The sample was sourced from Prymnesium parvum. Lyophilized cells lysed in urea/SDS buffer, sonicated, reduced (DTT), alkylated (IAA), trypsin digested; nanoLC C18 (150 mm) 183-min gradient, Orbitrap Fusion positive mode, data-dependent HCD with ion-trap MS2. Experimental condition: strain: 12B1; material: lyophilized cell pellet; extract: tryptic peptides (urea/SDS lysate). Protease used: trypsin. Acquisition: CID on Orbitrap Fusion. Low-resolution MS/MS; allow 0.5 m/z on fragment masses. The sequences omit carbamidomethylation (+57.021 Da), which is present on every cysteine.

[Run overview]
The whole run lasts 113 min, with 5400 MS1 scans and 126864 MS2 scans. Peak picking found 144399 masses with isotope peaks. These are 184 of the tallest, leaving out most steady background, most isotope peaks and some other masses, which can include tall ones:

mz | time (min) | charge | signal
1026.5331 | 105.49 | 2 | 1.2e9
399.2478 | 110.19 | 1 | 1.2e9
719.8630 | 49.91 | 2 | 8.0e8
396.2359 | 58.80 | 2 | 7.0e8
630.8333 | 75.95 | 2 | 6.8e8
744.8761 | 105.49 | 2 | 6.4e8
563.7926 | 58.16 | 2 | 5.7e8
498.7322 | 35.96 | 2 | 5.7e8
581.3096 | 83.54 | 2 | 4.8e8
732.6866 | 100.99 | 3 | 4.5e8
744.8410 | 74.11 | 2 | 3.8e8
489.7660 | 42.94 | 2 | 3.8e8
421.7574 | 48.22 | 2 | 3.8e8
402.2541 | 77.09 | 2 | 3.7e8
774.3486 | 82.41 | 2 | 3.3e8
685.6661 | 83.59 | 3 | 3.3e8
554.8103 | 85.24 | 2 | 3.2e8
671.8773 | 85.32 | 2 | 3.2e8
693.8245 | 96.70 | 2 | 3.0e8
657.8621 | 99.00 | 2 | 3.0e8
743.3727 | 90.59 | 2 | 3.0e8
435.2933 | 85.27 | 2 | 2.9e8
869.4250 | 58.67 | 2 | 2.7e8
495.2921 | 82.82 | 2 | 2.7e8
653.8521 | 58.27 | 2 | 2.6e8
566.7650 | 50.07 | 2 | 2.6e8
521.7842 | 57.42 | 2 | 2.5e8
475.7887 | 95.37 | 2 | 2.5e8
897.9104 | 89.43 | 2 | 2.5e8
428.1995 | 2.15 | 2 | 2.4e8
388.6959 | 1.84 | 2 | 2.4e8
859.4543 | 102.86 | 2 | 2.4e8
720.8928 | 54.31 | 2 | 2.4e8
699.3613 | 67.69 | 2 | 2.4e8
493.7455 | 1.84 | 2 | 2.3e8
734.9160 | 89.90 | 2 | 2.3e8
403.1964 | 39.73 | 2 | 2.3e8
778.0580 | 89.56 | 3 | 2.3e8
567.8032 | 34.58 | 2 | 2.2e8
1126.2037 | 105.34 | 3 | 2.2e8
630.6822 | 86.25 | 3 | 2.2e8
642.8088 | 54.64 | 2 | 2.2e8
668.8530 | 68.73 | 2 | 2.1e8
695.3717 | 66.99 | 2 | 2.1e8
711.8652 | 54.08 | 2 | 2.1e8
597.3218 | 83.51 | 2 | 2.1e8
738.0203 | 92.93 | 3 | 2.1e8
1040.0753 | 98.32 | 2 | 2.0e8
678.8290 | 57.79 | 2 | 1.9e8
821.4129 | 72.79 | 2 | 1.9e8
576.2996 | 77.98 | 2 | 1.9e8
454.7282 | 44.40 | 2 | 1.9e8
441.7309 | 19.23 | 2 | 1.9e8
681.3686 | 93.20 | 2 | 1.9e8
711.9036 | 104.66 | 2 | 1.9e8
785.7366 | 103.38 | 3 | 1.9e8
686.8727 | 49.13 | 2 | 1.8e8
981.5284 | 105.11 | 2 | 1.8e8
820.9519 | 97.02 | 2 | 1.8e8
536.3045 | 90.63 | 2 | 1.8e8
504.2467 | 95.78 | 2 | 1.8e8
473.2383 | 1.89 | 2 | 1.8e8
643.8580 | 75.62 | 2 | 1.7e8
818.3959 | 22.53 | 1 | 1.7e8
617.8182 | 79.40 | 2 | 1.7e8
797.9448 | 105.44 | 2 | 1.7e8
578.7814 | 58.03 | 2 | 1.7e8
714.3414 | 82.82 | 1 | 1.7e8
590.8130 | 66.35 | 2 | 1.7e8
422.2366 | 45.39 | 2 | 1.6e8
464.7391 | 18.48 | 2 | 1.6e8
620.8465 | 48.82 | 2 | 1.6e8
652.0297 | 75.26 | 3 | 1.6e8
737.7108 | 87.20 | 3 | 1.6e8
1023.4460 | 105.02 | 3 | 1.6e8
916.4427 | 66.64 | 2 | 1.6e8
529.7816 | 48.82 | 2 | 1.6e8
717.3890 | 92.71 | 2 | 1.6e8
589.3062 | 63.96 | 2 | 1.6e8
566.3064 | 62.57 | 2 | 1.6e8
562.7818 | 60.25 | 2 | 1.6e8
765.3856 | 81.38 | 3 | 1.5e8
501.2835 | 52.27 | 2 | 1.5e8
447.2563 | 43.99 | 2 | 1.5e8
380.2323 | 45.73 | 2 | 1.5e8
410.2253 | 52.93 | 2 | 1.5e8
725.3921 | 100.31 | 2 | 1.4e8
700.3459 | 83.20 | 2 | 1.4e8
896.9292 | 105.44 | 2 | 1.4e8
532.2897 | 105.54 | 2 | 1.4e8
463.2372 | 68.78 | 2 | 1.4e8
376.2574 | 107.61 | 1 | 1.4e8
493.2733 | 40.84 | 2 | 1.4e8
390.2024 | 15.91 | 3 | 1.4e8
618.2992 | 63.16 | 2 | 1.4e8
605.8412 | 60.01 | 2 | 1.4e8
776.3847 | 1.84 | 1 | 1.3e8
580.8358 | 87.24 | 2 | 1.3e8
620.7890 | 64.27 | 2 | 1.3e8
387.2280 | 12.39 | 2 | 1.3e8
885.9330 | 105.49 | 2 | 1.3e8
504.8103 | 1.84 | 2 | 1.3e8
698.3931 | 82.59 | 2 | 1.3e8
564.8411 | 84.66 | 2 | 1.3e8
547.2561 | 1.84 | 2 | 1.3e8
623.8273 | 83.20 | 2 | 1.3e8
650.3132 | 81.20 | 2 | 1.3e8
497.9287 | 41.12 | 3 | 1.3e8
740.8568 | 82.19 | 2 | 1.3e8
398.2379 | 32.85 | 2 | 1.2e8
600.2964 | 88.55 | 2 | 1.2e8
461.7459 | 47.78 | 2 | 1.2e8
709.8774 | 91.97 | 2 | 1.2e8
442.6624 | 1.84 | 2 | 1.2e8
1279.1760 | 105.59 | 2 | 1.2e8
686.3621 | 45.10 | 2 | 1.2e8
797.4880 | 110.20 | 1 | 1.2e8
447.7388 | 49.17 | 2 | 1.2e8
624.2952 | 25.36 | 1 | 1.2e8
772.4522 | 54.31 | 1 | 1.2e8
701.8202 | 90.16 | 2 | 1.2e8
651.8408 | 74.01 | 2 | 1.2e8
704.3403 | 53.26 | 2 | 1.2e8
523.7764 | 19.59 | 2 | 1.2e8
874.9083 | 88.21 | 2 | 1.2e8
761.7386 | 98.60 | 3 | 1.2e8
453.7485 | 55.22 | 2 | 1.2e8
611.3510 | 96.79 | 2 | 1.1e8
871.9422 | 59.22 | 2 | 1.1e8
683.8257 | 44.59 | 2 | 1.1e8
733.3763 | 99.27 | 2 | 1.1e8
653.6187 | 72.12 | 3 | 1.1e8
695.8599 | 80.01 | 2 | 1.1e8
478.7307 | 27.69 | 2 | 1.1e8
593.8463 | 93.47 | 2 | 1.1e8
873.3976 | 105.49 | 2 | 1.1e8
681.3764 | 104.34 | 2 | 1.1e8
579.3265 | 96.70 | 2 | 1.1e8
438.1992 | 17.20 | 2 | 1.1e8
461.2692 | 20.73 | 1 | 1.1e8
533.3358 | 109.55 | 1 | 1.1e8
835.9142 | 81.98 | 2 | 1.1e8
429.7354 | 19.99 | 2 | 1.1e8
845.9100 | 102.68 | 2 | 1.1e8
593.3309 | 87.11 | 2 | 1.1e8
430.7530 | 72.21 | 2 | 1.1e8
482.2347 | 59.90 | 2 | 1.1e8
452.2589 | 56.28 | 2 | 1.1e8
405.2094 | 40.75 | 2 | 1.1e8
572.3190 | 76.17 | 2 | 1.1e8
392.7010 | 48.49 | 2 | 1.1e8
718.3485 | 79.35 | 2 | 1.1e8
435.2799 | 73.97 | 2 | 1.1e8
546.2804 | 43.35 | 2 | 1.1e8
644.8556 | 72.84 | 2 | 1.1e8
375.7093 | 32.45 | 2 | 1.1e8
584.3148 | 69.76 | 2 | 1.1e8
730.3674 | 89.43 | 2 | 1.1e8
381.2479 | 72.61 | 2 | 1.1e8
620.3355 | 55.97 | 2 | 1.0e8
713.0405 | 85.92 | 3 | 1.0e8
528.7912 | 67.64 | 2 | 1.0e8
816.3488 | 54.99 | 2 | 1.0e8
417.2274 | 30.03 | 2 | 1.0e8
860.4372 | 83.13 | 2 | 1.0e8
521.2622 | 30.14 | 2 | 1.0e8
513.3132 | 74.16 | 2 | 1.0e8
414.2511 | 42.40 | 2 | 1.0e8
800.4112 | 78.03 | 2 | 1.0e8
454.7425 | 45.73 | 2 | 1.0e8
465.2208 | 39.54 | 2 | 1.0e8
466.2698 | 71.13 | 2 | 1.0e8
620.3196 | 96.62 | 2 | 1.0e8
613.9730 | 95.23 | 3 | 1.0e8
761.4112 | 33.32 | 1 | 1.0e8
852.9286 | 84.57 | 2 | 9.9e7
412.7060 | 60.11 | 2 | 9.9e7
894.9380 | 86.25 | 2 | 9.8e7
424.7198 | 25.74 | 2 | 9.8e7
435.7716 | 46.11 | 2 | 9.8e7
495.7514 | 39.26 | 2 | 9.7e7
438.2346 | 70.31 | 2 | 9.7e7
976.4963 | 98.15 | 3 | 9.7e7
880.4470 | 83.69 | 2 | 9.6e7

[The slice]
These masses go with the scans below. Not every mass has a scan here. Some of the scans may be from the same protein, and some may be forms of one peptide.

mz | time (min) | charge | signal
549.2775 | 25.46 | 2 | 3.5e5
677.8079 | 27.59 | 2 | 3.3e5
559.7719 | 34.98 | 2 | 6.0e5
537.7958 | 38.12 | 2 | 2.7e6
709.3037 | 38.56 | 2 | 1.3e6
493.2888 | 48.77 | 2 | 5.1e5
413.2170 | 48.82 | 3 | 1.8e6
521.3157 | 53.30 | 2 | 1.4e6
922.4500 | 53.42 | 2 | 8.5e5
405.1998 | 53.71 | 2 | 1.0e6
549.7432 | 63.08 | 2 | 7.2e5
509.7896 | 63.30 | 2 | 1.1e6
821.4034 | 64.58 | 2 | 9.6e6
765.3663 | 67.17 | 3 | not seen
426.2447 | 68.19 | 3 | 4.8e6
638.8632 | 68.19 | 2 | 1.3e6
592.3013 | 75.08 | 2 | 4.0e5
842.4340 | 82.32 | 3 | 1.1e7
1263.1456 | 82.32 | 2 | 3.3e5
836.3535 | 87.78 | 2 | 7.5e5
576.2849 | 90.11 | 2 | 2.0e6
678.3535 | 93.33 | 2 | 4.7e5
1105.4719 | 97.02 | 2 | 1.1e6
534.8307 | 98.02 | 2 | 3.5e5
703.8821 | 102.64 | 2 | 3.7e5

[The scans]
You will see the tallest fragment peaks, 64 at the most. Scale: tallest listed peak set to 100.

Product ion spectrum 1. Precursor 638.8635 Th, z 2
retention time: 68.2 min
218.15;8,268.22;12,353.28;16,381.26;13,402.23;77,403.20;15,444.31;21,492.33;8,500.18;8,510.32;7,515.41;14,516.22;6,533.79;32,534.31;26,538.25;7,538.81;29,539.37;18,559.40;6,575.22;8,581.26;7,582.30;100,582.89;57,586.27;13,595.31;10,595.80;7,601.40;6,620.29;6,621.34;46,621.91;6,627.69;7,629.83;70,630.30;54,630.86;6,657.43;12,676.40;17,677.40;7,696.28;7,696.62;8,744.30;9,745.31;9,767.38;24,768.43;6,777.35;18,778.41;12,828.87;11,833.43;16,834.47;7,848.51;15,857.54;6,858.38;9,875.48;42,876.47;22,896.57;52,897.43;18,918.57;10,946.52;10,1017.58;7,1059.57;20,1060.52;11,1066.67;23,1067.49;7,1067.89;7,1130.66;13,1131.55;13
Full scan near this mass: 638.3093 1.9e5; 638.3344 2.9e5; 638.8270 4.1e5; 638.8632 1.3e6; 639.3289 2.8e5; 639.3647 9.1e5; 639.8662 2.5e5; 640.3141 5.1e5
Interpreted peaks: 218.15 is y2 +AK, 444.31 is y4 +LI, 559.40 is y5 +D, 696.28 is y6 +H, 767.38 is y7 +A, 896.57 is y8 +E, 1066.67 is y10 +GI, 533.79 is y10++, 582.30 is y11++ +P, 268.22 is b3 +LPG, 381.26 is b4 +I, 510.32 is b5 +E, 581.26 is b6 +A, 833.43 is b8 +HD, 946.52 is b9 +L, 1059.57 is b10 +I, 1130.66 is b11 +A, 492.33 is b5-H2O, 353.28 is a4, 629.83 is prec-H2O++, 768.43 is y7 13C, 834.47 is b8 13C, 897.43 is y8 13C, 1060.52 is b10 13C, 1067.49 is y10 13C
Proposed peptide: LPGIEAHDLIAK
Conf.: 0.99

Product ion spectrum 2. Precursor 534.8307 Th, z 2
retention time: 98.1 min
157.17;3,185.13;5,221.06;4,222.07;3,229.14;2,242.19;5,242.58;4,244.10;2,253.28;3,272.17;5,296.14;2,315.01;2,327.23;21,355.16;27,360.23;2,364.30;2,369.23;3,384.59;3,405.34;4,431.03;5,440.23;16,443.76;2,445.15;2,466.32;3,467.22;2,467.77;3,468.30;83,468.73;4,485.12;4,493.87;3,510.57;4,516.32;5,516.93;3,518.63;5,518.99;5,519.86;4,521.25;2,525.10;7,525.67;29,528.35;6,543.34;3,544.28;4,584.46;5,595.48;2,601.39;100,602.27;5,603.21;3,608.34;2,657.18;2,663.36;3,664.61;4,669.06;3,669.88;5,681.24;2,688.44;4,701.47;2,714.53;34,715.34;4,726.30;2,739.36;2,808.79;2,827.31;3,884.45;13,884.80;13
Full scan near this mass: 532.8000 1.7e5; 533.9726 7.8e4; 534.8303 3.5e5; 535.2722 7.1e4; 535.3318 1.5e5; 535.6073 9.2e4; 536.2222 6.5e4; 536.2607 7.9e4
Interpreted peaks: 405.34 is y3 +MVR, 601.39 is y5 +PV, 714.53 is y6 +L, 884.45 is y8 +GL, 185.13 is b2 +AL, 242.19 is b3 +G, 355.16 is b4 +L, 468.30 is b5 +L, 664.61 is b7 +PV, 327.23 is a4, 440.23 is a5, 525.67 is prec-H2O++, 602.27 is y5 13C, 715.34 is y6 13C
Proposed peptide: ALGLLPVMVR
Conf.: 0.99

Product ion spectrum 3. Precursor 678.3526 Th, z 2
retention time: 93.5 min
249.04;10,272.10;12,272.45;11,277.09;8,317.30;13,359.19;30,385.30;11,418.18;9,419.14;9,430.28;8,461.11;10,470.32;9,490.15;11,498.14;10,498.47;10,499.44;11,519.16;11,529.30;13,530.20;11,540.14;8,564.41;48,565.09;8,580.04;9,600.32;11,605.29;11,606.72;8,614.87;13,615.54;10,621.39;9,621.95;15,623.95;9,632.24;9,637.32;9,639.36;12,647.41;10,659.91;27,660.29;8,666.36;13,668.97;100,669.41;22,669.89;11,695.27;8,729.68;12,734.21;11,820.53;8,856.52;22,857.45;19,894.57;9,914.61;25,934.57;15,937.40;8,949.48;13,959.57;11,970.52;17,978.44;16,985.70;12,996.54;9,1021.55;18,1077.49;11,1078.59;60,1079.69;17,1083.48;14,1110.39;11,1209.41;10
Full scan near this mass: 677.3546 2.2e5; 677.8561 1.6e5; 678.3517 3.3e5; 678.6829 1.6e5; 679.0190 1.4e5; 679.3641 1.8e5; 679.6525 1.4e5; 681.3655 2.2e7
Interpreted peaks: 317.30 is y3 +AVK, 430.28 is y4 +L, 959.57 is y9, 564.41 is y11++ +PA, 621.95 is y12++ +D, 1110.39 is b11, 1209.41 is b12 +V, 1021.55 is b10-H2O, 668.97 is prec-H2O++
Proposed peptide: (ac)-ADPAGEELTLAVK
Conf.: 0.80

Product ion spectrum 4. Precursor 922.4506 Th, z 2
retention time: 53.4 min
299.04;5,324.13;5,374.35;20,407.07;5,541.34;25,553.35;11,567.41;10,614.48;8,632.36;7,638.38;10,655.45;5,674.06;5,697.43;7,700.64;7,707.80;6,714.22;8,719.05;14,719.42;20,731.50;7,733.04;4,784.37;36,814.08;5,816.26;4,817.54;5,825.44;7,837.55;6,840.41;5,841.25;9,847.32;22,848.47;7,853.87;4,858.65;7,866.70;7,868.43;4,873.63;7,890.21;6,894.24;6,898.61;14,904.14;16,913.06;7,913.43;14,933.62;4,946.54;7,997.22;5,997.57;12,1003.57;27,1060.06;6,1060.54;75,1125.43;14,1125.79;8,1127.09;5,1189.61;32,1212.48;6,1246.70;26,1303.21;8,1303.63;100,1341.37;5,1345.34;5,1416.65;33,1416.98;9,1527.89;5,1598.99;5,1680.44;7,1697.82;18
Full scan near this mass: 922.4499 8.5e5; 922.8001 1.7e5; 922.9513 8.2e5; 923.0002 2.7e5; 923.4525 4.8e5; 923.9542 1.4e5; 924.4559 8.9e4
Interpreted peaks: 374.35 is y4, 632.36 is y6 +EE, 719.42 is y7 +S, 847.32 is y8 +Q, 946.54 is y9 +V, 1003.57 is y10 +G, 1060.54 is y11 +G, 1189.61 is y12 +E, 1246.70 is y13 +G, 1303.63 is y14 +G, 1416.65 is y15 +L, 837.55 is y17++ +QE, 541.34 is b5, 655.45 is b7 +GG, 784.37 is b8 +E, 841.25 is b9 +G, 898.61 is b10 +G, 997.57 is b11 +V, 1125.43 is b12 +Q, 1212.48 is b13 +S, 1598.99 is b17, 1697.82 is b18 +V, 614.48 is y6-H2O, 638.38 is b7-NH3, 913.43 is prec-H2O++, 848.47 is y8 13C
Proposed peptide: VAQELGGEGGVQSEEGAVK
Conf.: 0.99

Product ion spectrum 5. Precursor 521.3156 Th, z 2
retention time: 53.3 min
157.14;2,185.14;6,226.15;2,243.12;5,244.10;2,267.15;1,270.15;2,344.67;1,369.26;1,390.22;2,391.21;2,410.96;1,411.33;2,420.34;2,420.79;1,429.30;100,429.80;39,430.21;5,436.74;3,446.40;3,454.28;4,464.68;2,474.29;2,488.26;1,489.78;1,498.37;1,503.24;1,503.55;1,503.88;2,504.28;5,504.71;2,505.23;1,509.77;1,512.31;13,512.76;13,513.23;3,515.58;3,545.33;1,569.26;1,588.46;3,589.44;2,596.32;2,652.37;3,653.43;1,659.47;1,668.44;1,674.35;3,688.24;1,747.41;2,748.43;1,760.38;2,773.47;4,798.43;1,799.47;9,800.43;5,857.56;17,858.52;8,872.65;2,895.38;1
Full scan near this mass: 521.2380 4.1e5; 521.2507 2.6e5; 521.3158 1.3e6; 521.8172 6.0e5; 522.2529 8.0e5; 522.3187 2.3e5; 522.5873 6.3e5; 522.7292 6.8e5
Interpreted peaks: 446.40 is y4, 588.46 is y6 +AA, 857.56 is y9 +PTA, 185.14 is b2 +IA, 454.28 is b5 +PTA, 243.12 is y2-NH3, 420.34 is y9-H2O++, 429.30 is y9++ or y4-NH3, 512.31 is prec-H2O++, 589.44 is y6 13C, 858.52 is y9 13C
Proposed peptide: IAPTAAASVIK
Conf.: 0.99

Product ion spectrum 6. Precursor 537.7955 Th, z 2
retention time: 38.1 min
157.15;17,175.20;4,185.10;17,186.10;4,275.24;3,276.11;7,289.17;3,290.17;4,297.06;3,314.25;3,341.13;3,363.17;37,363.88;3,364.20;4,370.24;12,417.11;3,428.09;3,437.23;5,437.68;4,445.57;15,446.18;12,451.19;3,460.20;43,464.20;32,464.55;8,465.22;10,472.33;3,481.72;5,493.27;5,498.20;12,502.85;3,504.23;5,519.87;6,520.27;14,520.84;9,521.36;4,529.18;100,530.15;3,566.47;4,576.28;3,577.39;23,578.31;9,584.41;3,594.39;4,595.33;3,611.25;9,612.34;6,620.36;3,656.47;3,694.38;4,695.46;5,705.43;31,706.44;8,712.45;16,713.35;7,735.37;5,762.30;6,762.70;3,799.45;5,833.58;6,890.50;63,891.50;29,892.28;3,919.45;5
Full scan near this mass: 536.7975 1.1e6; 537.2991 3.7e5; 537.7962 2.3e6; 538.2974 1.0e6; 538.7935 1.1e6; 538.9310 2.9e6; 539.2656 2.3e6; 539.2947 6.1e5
Interpreted peaks: 175.20 is y1 +R, 276.11 is y2 +T, 363.17 is y3 +S, 464.20 is y4 +T, 577.39 is y5 +L, 289.17 is y5++, 705.43 is y6 +Q, 890.50 is y8 +GQ, 185.10 is b2 +AI, 370.24 is b4 +GQ, 498.20 is b5 +Q, 611.25 is b6 +L, 712.45 is b7 +T, 799.45 is b8 +S, 594.39 is b6-NH3, 694.38 is b7-H2O, 695.46 is b7-NH3, 157.15 is a2 or y1-H2O, 446.18 is y4-H2O or y8++, 529.18 is prec-H2O++, 578.31 is y5 13C, 706.44 is y6 13C, 713.35 is b7 13C, 891.50 is y8 13C
Proposed peptide: AIGQQLTSTR
Conf.: 0.99

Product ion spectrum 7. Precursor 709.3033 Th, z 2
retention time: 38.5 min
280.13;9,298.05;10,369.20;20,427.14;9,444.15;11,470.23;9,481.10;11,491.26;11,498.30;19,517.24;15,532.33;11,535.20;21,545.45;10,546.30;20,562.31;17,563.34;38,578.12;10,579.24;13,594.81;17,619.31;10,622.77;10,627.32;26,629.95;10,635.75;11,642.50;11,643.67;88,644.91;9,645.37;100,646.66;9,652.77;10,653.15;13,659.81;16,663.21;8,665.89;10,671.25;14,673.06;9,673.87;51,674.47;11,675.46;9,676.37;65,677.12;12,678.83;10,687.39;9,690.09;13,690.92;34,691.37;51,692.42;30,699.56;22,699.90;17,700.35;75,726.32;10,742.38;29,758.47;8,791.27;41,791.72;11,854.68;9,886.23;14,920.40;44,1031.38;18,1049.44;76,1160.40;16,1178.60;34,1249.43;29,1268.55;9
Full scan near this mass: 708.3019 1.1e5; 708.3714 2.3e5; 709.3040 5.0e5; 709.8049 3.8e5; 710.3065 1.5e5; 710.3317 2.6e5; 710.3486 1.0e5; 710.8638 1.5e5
Interpreted peaks: 532.33 is y4, 619.31 is y5 +S, 676.37 is y6 +G, 791.27 is y7 +D, 920.40 is y8 +E, 1049.44 is y9 +E, 1178.60 is y10 +E, 1249.43 is y11 +A, 673.87 is y12++ +P, 369.20 is b4, 498.30 is b5 +E, 627.32 is b6 +E, 742.38 is b7 +D, 886.23 is b9 +GS, 1268.55 is b12-H2O, 470.23 is a5, 700.35 is prec-H2O++
Proposed peptide: APAEEEDGSRDEL
Conf.: 0.99

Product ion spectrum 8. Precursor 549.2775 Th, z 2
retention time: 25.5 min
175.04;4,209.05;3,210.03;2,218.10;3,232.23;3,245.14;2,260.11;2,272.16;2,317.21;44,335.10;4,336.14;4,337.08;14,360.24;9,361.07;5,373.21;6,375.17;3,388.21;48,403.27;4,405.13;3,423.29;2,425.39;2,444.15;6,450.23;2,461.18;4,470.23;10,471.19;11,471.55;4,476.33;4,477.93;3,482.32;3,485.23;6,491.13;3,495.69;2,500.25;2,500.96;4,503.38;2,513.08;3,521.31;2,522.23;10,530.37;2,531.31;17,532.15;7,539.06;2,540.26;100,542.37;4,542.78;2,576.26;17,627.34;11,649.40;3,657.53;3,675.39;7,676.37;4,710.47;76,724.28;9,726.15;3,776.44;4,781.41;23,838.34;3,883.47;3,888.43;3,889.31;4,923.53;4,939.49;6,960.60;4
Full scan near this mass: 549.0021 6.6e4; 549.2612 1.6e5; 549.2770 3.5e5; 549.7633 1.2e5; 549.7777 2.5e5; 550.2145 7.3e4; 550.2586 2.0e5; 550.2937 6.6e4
Interpreted peaks: 471.19 is y4, 542.37 is y5 +A, 710.47 is y7 +PA, 781.41 is y8 +A, 218.10 is b2 +CG, 317.21 is b3 +V, 388.21 is b4 +A, 485.23 is b5 +P, 627.34 is b7 +AA, 724.28 is b8 +P, 923.53 is b10 +AQ, 360.24 is a4, 540.26 is prec-H2O++
Proposed peptide: CGVAPAAPAQR
Conf.: 0.99

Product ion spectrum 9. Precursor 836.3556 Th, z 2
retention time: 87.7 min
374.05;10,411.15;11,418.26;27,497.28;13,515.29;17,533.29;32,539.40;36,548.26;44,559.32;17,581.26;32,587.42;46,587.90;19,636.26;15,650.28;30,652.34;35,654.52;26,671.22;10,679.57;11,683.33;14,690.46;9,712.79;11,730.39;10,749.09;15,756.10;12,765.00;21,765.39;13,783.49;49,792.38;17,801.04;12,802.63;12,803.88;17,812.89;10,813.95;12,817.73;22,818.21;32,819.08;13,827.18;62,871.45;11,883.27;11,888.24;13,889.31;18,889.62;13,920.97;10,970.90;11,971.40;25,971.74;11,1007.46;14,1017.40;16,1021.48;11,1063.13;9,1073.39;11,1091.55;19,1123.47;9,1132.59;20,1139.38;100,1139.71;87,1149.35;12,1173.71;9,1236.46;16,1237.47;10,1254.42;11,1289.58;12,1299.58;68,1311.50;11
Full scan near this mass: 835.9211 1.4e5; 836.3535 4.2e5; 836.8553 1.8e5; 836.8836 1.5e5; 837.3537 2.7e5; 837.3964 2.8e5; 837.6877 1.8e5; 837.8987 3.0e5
Interpreted peaks: 418.26 is y3 +GWR, 581.26 is y4 +Y, 652.34 is y5 +A, 783.49 is y6 +M, 971.40 is y8 +GM, 1139.38 is y10 +PA, 1299.58 is y11 +C, 650.28 is y11++, 801.04 is y14++ +ATE, 533.29 is b5, 889.31 is b9, 1091.55 is b11 +MA, 1254.42 is b12 +Y, 1311.50 is b13 +G, 515.29 is b5-H2O, 683.33 is b7-H2O, 871.45 is b9-H2O, 1073.39 is b11-H2O, 1236.46 is b12-H2O, 765.39 is y6-H2O or y13++, 827.18 is prec-H2O++, 1237.47 is b12-H2O 13C
Proposed peptide: AATECPAGMMAYGWR
Conf.: 0.99

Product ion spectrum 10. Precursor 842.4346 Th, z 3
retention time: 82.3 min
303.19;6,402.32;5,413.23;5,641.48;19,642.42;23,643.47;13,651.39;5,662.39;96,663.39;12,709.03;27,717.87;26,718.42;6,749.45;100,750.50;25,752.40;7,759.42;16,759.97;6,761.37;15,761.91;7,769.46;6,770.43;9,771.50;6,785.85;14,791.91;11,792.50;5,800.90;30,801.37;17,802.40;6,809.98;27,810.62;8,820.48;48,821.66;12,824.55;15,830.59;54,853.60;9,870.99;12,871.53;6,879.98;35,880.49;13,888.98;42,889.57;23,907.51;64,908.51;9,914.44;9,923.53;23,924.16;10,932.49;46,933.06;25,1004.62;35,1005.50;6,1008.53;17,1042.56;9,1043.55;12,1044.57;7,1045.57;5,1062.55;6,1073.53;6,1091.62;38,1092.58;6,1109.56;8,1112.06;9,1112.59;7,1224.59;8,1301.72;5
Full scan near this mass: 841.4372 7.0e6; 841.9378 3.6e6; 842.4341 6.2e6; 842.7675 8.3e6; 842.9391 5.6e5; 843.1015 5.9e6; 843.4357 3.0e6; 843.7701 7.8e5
Interpreted peaks: 303.19 is y2 +QR, 402.32 is y3 +V, 662.39 is y5 +PY, 749.45 is y6 +S, 820.48 is y7 +A, 907.51 is y8 +S, 1008.53 is y9 +T, 1109.56 is y10 +T, 1224.59 is y11 +D, 717.87 is y13++ +PL, 761.37 is y14++ +S, 1004.62 is b10, 1091.62 is b11 +S, 1301.72 is b13 +PL, 651.39 is b13++, 759.42 is b15++ +DT, 809.98 is b16++ +T, 853.60 is b17++ +S, 888.98 is b18++ +A, 932.49 is b19++ +S, 1062.55 is b21++ +PY, 1112.06 is b22++ +V, 752.40 is y14-H2O++, 1073.53 is b11-H2O, 642.42 is b13-H2O++, 879.98 is b18-H2O++, 923.53 is b19-H2O++, 709.03 is b14++ or y13-H2O++, 663.39 is y5 13C, 750.50 is y6 13C, 821.66 is y7 13C, 908.51 is y8 13C
Proposed peptide: SPVITLNHAASPLDTTSASPYVQR
Conf.: 0.99

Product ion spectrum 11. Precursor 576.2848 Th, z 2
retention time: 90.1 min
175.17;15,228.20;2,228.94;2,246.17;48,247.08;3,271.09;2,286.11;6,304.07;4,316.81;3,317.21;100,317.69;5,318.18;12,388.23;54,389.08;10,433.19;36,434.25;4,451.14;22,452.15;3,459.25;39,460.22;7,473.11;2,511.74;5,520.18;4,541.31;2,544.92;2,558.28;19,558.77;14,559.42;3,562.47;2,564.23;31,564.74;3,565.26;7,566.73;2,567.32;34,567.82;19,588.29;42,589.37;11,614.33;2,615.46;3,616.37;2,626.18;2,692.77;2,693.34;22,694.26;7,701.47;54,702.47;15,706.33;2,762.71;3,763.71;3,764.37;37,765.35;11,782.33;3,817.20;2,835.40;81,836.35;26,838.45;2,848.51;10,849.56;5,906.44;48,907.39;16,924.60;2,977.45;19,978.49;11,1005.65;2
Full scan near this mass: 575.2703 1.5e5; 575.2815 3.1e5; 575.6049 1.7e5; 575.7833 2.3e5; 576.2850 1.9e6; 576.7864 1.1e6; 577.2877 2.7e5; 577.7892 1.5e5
Interpreted peaks: 175.17 is y1 +R, 246.17 is y2 +A, 317.21 is y3 +A, 388.23 is y4 +A, 459.25 is y5 +A, 588.29 is y6 +E, 701.47 is y7 +L, 848.51 is y8 +F, 511.74 is y10++ +SS, 304.07 is b3 +(ac)-SSS, 451.14 is b4 +F, 564.23 is b5 +L, 693.34 is b6 +E, 764.37 is b7 +A, 835.40 is b8 +A, 906.44 is b9 +A, 977.45 is b10 +A, 228.20 is y2-H2O, 286.11 is b3-H2O, 433.19 is b4-H2O, 567.32 is prec-H2O++, 389.08 is y4 13C, 434.25 is b4-H2O 13C, 452.15 is b4 13C, 460.22 is y5 13C, 589.37 is y6 13C, 694.26 is b6 13C, 702.47 is y7 13C, 765.35 is b7 13C, 836.35 is b8 13C, 849.56 is y8 13C, 907.39 is b9 13C, 978.49 is b10 13C
Proposed peptide: (ac)-SSSFLEAAAAR
Conf.: 0.99

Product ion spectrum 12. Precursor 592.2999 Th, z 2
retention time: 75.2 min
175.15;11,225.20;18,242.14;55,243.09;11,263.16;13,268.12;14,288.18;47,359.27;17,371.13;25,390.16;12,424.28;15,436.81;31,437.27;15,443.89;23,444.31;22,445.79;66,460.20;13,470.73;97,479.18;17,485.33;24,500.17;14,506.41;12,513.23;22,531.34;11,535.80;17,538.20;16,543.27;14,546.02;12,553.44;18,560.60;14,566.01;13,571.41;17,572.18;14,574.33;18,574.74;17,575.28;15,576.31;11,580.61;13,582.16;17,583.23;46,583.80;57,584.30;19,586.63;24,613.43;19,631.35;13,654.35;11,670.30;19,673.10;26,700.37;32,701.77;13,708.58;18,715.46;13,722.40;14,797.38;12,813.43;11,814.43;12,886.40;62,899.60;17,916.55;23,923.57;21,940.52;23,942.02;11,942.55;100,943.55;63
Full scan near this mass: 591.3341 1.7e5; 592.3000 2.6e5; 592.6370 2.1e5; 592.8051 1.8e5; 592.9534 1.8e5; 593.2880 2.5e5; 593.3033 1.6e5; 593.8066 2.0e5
Interpreted peaks: 424.28 is y3 +NYK, 553.44 is y4 +E, 700.37 is y5 +F, 813.43 is y6 +L, 942.55 is y7 +E, 535.80 is y8++ +Q, 242.14 is b2 +LQ, 371.13 is b3 +E, 631.35 is b5 +LF, 225.20 is b2-NH3, 613.43 is b5-H2O, 583.23 is prec-H2O++, 943.55 is y7 13C
Proposed peptide: LQELFENYK
Conf.: 0.99

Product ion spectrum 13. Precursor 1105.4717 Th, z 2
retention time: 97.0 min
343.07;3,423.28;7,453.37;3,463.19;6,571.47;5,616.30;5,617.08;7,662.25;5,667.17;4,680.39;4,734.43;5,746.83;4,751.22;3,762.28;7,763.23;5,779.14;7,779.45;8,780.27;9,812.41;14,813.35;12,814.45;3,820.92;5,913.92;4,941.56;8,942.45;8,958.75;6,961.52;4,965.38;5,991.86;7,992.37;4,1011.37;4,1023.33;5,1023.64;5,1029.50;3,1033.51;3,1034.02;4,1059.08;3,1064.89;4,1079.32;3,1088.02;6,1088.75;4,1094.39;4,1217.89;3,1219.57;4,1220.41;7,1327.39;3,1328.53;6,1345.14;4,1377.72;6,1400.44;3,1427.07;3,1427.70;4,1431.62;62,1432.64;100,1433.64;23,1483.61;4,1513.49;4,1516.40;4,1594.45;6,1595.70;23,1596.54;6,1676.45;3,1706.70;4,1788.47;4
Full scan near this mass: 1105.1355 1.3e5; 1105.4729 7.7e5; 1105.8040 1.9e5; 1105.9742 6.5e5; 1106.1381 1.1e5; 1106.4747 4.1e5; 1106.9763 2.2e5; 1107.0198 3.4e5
Interpreted peaks: 423.28 is y3 +FTR, 812.41 is y7, 941.56 is y8 +E, 1219.57 is y10 +DY, 1431.62 is y12 +PD, 616.30 is b5, 779.45 is b6 +Y, 680.39 is y5-H2O, 762.28 is b6-NH3, 751.22 is a6, 1427.70 is a12
Proposed peptide: LDVCQYPDDYEGGQFFTR
Conf.: 0.90

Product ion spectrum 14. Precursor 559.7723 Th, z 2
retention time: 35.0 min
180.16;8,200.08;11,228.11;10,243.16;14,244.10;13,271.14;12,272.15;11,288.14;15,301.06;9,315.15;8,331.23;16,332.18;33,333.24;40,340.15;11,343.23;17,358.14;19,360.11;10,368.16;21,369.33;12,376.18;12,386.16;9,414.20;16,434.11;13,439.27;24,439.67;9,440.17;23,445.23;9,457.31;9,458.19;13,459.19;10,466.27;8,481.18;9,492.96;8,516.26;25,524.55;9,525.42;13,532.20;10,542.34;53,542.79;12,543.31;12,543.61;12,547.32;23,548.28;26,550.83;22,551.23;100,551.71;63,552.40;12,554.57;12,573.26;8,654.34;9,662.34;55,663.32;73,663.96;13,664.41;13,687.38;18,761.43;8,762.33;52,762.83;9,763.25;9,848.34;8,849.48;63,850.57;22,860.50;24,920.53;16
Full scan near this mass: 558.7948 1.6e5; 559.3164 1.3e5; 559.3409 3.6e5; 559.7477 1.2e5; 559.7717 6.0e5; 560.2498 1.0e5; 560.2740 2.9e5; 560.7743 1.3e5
Interpreted peaks: 288.14 is y2 +LR, 547.32 is y5 +GDS, 662.34 is y6 +D, 761.43 is y7 +V, 848.34 is y8 +S, 200.08 is b3 +AGA, 271.14 is b4 +A, 358.14 is b5 +S, 457.31 is b6 +V, 340.15 is b5-H2O, 439.27 is b6-H2O, 243.16 is a4, 551.23 is prec-H2O++, 551.71 is prec-NH3++
Proposed peptide: AGAASVDGDSLR
Conf.: 0.99

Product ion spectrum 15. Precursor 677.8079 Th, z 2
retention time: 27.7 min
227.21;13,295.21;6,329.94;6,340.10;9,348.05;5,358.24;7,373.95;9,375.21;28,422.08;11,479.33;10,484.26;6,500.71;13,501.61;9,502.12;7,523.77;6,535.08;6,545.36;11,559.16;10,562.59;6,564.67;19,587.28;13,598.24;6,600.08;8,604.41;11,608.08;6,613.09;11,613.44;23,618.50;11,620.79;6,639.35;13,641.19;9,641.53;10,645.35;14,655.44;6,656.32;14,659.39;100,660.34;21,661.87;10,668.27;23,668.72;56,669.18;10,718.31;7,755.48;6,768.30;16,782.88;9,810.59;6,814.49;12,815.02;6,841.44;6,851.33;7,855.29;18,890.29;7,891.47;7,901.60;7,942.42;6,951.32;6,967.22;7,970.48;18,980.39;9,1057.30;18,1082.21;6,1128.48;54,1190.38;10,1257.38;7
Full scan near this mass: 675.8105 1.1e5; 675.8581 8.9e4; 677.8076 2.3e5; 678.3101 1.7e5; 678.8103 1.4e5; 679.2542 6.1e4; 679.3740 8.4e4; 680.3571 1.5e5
Interpreted peaks: 422.08 is y3 +CDK, 768.30 is y7, 855.29 is y8 +S, 970.48 is y9 +D, 1057.30 is y10 +S, 1128.48 is y11 +A, 564.67 is y11++, 227.21 is b2 +LL, 587.28 is b6, 656.32 is b7-H2O, 814.49 is b9-H2O, 1190.38 is b12-H2O, 668.72 is prec-H2O++
Proposed peptide: LLASDSSSATCDK
Conf.: 0.99

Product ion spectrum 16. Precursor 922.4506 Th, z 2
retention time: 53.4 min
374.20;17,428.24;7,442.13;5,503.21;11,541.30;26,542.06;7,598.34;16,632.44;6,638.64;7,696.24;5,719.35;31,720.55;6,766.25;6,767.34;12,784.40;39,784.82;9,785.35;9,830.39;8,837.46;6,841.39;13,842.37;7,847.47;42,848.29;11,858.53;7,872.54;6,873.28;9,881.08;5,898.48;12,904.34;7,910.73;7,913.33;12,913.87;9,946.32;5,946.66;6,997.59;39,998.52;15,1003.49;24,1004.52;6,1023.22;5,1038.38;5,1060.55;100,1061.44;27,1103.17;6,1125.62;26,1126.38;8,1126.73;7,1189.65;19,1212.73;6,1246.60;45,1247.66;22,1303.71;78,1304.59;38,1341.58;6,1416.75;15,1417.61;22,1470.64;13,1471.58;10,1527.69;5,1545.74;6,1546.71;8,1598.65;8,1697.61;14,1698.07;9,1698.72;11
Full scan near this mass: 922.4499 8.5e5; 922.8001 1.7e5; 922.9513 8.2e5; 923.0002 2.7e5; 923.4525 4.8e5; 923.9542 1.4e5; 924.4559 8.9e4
The same precursor as scan 4 and at about the same time. Recurring here: that scan's y8, y10, y11, y12, y13, y14, y15 and y17++.
Interpreted peaks: 374.20 is y4, 503.21 is y5 +E, 632.44 is y6 +E, 719.35 is y7 +S, 847.47 is y8 +Q, 1003.49 is y10 +GV, 1060.55 is y11 +G, 1189.65 is y12 +E, 1246.60 is y13 +G, 1303.71 is y14 +G, 1416.75 is y15 +L, 1545.74 is y16 +E, 837.46 is y17++ +Q, 873.28 is y18++ +A, 428.24 is b4, 541.30 is b5 +L, 598.34 is b6 +G, 784.40 is b8 +GE, 841.39 is b9 +G, 898.48 is b10 +G, 997.59 is b11 +V, 1125.62 is b12 +Q, 1212.73 is b13 +S, 1341.58 is b14 +E, 1470.64 is b15 +E, 1527.69 is b16 +G, 1598.65 is b17 +A, 830.39 is y8-NH3, 766.25 is b8-H2O, 767.34 is b8-NH3, 913.33 is prec-H2O++, 720.55 is y7 13C, 842.37 is b9 13C, 848.29 is y8 13C, 998.52 is b11 13C, 1004.52 is y10 13C, 1061.44 is y11 13C, 1247.66 is y13 13C, 1304.59 is y14 13C, 1471.58 is b15 13C
Proposed peptide: VAQELGGEGGVQSEEGAVK
Conf.: 0.99

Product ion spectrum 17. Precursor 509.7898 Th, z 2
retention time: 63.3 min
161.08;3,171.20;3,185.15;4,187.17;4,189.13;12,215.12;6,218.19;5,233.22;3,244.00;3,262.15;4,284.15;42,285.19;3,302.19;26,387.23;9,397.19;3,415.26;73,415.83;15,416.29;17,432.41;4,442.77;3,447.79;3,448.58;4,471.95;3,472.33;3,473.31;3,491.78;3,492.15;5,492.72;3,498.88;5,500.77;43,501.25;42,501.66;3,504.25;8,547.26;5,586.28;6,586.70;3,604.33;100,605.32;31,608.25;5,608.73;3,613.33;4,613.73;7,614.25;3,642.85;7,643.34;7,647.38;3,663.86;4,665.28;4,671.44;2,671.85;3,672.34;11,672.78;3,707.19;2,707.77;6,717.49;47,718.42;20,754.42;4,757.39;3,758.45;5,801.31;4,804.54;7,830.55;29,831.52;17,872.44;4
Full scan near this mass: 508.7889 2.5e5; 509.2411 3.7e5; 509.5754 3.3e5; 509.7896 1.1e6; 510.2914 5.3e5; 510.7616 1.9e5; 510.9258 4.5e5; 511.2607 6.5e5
Interpreted peaks: 218.19 is y2 +AK, 432.41 is y4 +TL, 547.26 is y5 +D, 604.33 is y6 +G, 717.49 is y7 +L, 830.55 is y8 +I, 415.83 is y8++, 189.13 is b2 +ST, 302.19 is b3 +I, 415.26 is b4 +L, 472.33 is b5 +G, 872.44 is b9, 586.28 is y6-H2O, 284.15 is b3-H2O, 397.19 is b4-H2O, 161.08 is a2, 387.23 is a4, 500.77 is prec-H2O++, 605.32 is y6 13C, 718.42 is y7 13C, 831.52 is y8 13C
Proposed peptide: STILGDTLAK
Conf.: 0.99

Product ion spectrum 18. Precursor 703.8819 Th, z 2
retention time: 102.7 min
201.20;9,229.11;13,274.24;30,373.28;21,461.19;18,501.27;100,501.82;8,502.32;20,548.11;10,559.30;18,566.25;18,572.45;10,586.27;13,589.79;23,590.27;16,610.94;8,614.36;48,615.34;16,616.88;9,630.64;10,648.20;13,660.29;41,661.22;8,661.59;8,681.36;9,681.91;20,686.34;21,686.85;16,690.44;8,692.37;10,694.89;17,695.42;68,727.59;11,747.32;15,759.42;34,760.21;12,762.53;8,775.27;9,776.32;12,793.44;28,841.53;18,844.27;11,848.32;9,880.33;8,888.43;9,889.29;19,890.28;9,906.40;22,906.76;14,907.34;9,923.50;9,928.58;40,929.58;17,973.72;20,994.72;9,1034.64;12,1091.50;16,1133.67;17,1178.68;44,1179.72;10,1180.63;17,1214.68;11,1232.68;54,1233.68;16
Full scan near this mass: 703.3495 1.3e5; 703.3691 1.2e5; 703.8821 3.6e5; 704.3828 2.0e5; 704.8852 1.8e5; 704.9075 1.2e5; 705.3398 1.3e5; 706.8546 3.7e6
Interpreted peaks: 274.24 is y2 +VR, 373.28 is y3 +V, 501.27 is y4 +Q, 614.36 is y5 +I, 727.59 is y6 +L, 841.53 is y7 +N, 928.58 is y8 +S, 1091.50 is y9 +Y, 1178.68 is y10 +S, 229.11 is b2 +DI, 566.25 is b5 +SYS, 793.44 is b7 +NL, 906.40 is b8 +I, 1034.64 is b9 +Q, 1133.67 is b10 +V, 1232.68 is b11 +V, 461.19 is b4-H2O, 776.32 is b7-NH3, 888.43 is b8-H2O, 1214.68 is b11-H2O, 201.20 is a2, 694.89 is prec-H2O++, 615.34 is y5 13C, 929.58 is y8 13C, 1179.72 is y10 13C, 1233.68 is b11 13C
Proposed peptide: DISYSNLIQVVR
Conf.: 0.99

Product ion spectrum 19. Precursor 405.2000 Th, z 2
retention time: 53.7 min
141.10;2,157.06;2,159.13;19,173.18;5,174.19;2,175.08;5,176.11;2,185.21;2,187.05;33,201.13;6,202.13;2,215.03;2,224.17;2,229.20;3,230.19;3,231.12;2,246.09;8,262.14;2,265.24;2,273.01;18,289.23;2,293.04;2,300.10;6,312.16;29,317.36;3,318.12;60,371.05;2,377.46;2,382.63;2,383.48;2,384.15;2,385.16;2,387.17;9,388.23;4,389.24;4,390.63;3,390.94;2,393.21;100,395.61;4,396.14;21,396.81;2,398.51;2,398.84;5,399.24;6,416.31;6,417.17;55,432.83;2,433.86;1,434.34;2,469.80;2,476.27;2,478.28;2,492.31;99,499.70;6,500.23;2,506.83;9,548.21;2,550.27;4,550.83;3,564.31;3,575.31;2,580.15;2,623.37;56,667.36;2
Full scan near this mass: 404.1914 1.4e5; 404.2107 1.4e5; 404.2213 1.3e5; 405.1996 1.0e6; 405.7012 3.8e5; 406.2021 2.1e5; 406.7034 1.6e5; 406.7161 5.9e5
Interpreted peaks: 175.08 is y1 +R, 246.09 is y2 +A, 393.21 is y3 +F, 492.31 is y4 +V, 623.37 is y5 +M, 312.16 is y5++, 187.05 is b2 +DA, 318.12 is b3 +M, 417.17 is b4 +V, 564.31 is b5 +F, 229.20 is y2-NH3, 300.10 is b3-H2O, 399.24 is b4-H2O, 159.13 is a2, 396.14 is prec-H2O++
Proposed peptide: DAMVFAR
Conf.: 0.90

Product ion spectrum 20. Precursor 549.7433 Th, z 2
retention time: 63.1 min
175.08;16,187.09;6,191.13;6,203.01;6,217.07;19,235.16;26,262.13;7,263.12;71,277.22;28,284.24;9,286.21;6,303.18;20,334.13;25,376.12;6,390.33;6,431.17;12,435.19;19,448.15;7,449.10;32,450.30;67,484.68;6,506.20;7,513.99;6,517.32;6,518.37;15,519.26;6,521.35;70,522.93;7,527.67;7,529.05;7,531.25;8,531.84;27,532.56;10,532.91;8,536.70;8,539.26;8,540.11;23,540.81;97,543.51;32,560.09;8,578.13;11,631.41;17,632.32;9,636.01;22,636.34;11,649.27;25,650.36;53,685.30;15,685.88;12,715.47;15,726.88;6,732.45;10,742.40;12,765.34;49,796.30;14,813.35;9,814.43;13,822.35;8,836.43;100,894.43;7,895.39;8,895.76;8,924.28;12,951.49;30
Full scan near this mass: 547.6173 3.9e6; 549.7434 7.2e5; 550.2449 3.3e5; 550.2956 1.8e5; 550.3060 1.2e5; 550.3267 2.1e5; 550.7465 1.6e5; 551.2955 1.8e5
Interpreted peaks: 175.08 is y1 +R, 303.18 is y2 +Q, 450.30 is y3 +F, 521.35 is y4 +A, 650.36 is y5 +E, 765.34 is y6 +D, 836.43 is y7 +A, 951.49 is y8 +D, 263.12 is b2 +FD, 334.13 is b3 +A, 449.10 is b4 +D, 578.13 is b5 +E, 649.27 is b6 +A, 796.30 is b7 +F, 924.28 is b8 +Q, 286.21 is y2-NH3, 431.17 is b4-H2O, 235.16 is a2, 540.81 is prec-H2O++
Proposed peptide: FDADEAFQR
Conf.: 0.99

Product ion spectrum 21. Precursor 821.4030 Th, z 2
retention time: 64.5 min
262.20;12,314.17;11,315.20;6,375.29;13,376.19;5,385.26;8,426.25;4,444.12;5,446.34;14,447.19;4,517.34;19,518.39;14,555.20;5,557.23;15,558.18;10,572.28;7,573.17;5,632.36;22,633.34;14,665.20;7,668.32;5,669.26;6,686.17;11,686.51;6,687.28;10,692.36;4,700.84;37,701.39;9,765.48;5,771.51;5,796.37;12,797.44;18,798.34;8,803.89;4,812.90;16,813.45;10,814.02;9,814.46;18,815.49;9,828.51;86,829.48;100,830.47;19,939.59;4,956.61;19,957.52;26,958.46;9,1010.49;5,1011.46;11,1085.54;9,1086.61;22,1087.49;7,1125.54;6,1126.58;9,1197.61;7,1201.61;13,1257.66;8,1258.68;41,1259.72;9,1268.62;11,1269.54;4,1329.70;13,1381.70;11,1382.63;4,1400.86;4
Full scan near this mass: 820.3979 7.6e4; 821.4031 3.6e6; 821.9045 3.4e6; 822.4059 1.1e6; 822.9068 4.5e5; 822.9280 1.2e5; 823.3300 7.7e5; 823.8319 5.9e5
Interpreted peaks: 262.20 is y2 +SR, 375.29 is y3 +L, 446.34 is y4 +A, 517.34 is y5 +A, 632.36 is y6 +D, 828.51 is y8 +PV, 956.61 is y9 +Q, 1085.54 is y10 +E, 1257.66 is y12 +GD, 700.84 is y14++ +AA, 314.17 is b3 +IEA, 385.26 is b4 +A, 557.23 is b6 +GD, 686.51 is b7 +E, 814.46 is b8 +Q, 1010.49 is b10 +PV, 1125.54 is b11 +D, 939.59 is y9-NH3, 1381.70 is y14-H2O, 668.32 is b7-H2O, 796.37 is b8-H2O, 797.44 is b8-NH3, 447.19 is y4 13C, 798.34 is b8-NH3 13C, 815.49 is b8 13C
Proposed peptide: IEAAGDEQPVDAALSR
Conf.: 0.99

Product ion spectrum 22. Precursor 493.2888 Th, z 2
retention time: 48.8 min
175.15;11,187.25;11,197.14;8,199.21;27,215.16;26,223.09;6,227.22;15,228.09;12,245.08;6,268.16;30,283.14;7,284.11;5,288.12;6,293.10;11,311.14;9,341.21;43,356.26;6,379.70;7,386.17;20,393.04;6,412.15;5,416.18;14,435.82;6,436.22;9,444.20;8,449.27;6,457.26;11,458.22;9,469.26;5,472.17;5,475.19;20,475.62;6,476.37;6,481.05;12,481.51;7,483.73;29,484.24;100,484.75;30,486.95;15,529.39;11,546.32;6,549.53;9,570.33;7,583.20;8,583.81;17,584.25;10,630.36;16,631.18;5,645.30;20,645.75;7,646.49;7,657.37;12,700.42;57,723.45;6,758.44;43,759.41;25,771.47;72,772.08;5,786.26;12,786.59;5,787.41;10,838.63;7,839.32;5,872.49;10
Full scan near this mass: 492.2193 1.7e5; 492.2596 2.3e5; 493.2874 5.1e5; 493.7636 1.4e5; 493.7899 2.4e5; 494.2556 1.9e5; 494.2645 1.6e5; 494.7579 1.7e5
Interpreted peaks: 175.15 is y1 +R, 288.12 is y2 +L, 416.18 is y3 +Q, 529.39 is y4 +L, 630.36 is y5 +T, 758.44 is y6 +Q, 379.70 is y6++, 872.49 is y7 +N, 228.09 is b2 +LN, 356.26 is b3 +Q, 457.26 is b4 +T, 570.33 is b5 +L, 484.24 is prec-H2O++, 631.18 is y5 13C, 759.41 is y6 13C
Proposed peptide: LNQTLQLR
Conf.: 0.95

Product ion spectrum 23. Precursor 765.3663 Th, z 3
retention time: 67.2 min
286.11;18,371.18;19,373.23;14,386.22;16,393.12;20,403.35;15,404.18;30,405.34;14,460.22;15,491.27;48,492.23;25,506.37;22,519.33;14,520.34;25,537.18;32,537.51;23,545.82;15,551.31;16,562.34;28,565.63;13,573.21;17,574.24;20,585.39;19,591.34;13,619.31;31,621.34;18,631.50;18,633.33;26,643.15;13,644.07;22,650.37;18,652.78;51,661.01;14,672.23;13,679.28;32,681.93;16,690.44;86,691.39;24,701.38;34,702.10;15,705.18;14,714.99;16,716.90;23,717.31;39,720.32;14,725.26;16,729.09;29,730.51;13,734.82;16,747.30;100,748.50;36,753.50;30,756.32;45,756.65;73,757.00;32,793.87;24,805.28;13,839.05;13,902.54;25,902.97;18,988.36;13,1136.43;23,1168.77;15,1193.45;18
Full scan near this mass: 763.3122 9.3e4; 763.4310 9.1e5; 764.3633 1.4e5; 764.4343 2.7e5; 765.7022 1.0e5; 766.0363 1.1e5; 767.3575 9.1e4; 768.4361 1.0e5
Interpreted peaks: 404.18 is y4, 491.27 is y5 +S, 562.34 is y6 +A, 633.33 is y7 +A, 690.44 is y8 +G, 679.28 is b7, 1136.43 is b12, 1193.45 is b13 +G, 717.31 is b16++ +PAA, 902.54 is b21++, 386.22 is y4-H2O, 551.31 is b6 or y13++, 691.39 is y8 13C
Proposed peptide: LEGPPGQGGDDIGPAATAGAASSAAR
Conf.: 0.90

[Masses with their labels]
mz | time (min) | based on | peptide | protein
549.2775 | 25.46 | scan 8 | CGVAPAAPAQR | arginine--tRNA ligase (A0AB34K6G7)
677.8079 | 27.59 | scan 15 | LLASDSSSATCDK | DNA-directed RNA polymerase subunit beta (A0AB34IFF0)
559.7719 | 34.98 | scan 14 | AGAASVDGDSLR | Mannosylglycerate hydrolase MGH1-like glycoside hydrolase domain-containing protein (A0AB34INP6)
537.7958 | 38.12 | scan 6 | AIGQQLTSTR | SAM domain-containing protein (A0AB34JF68)
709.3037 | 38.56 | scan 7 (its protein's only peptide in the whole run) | APAEEEDGSRDEL | Saposin B-type domain-containing protein (A0AB34K6R5) (rests on one peptide)
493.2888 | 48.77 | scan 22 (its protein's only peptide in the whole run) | LNQTLQLR | Cilia- and flagella-associated protein 69 ARM repeats domain-containing protein (A0AB34JZ14) (rests on one peptide)
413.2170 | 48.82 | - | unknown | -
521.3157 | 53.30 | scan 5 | IAPTAAASVIK | Acyltransferase (A0AB34JBY2)
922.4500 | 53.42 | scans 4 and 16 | VAQELGGEGGVQSEEGAVK | arginine--tRNA ligase (A0AB34K6G7)
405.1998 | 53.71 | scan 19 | DAMVFAR | Rab-GAP TBC domain-containing protein (A0AB34J659)
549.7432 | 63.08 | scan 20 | FDADEAFQR | arginine--tRNA ligase (A0AB34K6G7)
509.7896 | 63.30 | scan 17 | STILGDTLAK | arginine--tRNA ligase (A0AB34K6G7)
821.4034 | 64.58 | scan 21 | IEAAGDEQPVDAALSR | Uncharacterized protein (A0AB34J475)
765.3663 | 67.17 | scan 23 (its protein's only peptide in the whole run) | LEGPPGQGGDDIGPAATAGAASSAAR | STEEP1 domain-containing protein (A0AB34JAM5) (rests on one peptide)
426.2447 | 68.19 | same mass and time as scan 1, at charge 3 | LPGIEAHDLIAK | EamA domain-containing protein (A0AB34IEM2)
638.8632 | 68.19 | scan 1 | LPGIEAHDLIAK | EamA domain-containing protein (A0AB34IEM2)
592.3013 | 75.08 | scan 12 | LQELFENYK | Acyltransferase (A0AB34JBY2)
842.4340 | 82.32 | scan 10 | SPVITLNHAASPLDTTSASPYVQR | EamA domain-containing protein (A0AB34IEM2)
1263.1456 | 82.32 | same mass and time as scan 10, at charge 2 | SPVITLNHAASPLDTTSASPYVQR | EamA domain-containing protein (A0AB34IEM2)
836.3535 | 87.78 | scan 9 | AATECPAGMMAYGWR | SAM domain-containing protein (A0AB34JF68)
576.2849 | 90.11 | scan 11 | (ac)-SSSFLEAAAAR | Rab-GAP TBC domain-containing protein (A0AB34J659)
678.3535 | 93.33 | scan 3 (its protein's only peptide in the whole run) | (ac)-ADPAGEELTLAVK (uncertain) | Fibronectin type-III domain-containing protein (A0AB34JN21), if the peptide is right (rests on one peptide)
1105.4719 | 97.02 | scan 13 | LDVCQYPDDYEGGQFFTR | Rab-GAP TBC domain-containing protein (A0AB34J659)
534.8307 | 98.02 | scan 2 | ALGLLPVMVR | DNA-directed RNA polymerase subunit beta (A0AB34IFF0)
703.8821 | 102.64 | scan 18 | DISYSNLIQVVR | Mannosylglycerate hydrolase MGH1-like glycoside hydrolase domain-containing protein (A0AB34INP6)

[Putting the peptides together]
- Scans 1 and 10: 2 peptides of EamA domain-containing protein (AB1Y20_014532, A0AB34IEM2). These scans cover residues 368-379 and 391-414 of its 430 residues.
- Scans 2 and 15: 2 peptides of DNA-directed RNA polymerase subunit beta (AB1Y20_014087, A0AB34IFF0). These scans cover residues 106-115 and 855-867 of its 1139 residues.
- Scans 4, 8, 16, 17 and 20: 4 peptides of arginine--tRNA ligase (AB1Y20_010205, A0AB34K6G7). These scans cover residues 164-174, 195-204, 263-271 and 540-558 of its 650 residues.
- Scans 5 and 12: 2 peptides of Acyltransferase (AB1Y20_002910, A0AB34JBY2). These scans cover residues 148-158 and 310-318 of its 332 residues.
- Scans 6 and 9: 2 peptides of SAM domain-containing protein (AB1Y20_022936, A0AB34JF68). These scans cover residues 148-162 and 281-290 of its 465 residues.
- Scans 11, 13 and 19: 3 peptides of Rab-GAP TBC domain-containing protein (AB1Y20_005406, A0AB34J659). These scans cover residues 2-12, 166-172 and 260-277 of its 334 residues.
- Scans 14 and 18: 2 peptides of Mannosylglycerate hydrolase MGH1-like glycoside hydrolase domain-containing protein (AB1Y20_011230, A0AB34INP6). These scans cover residues 302-313 and 453-464 of its 820 residues.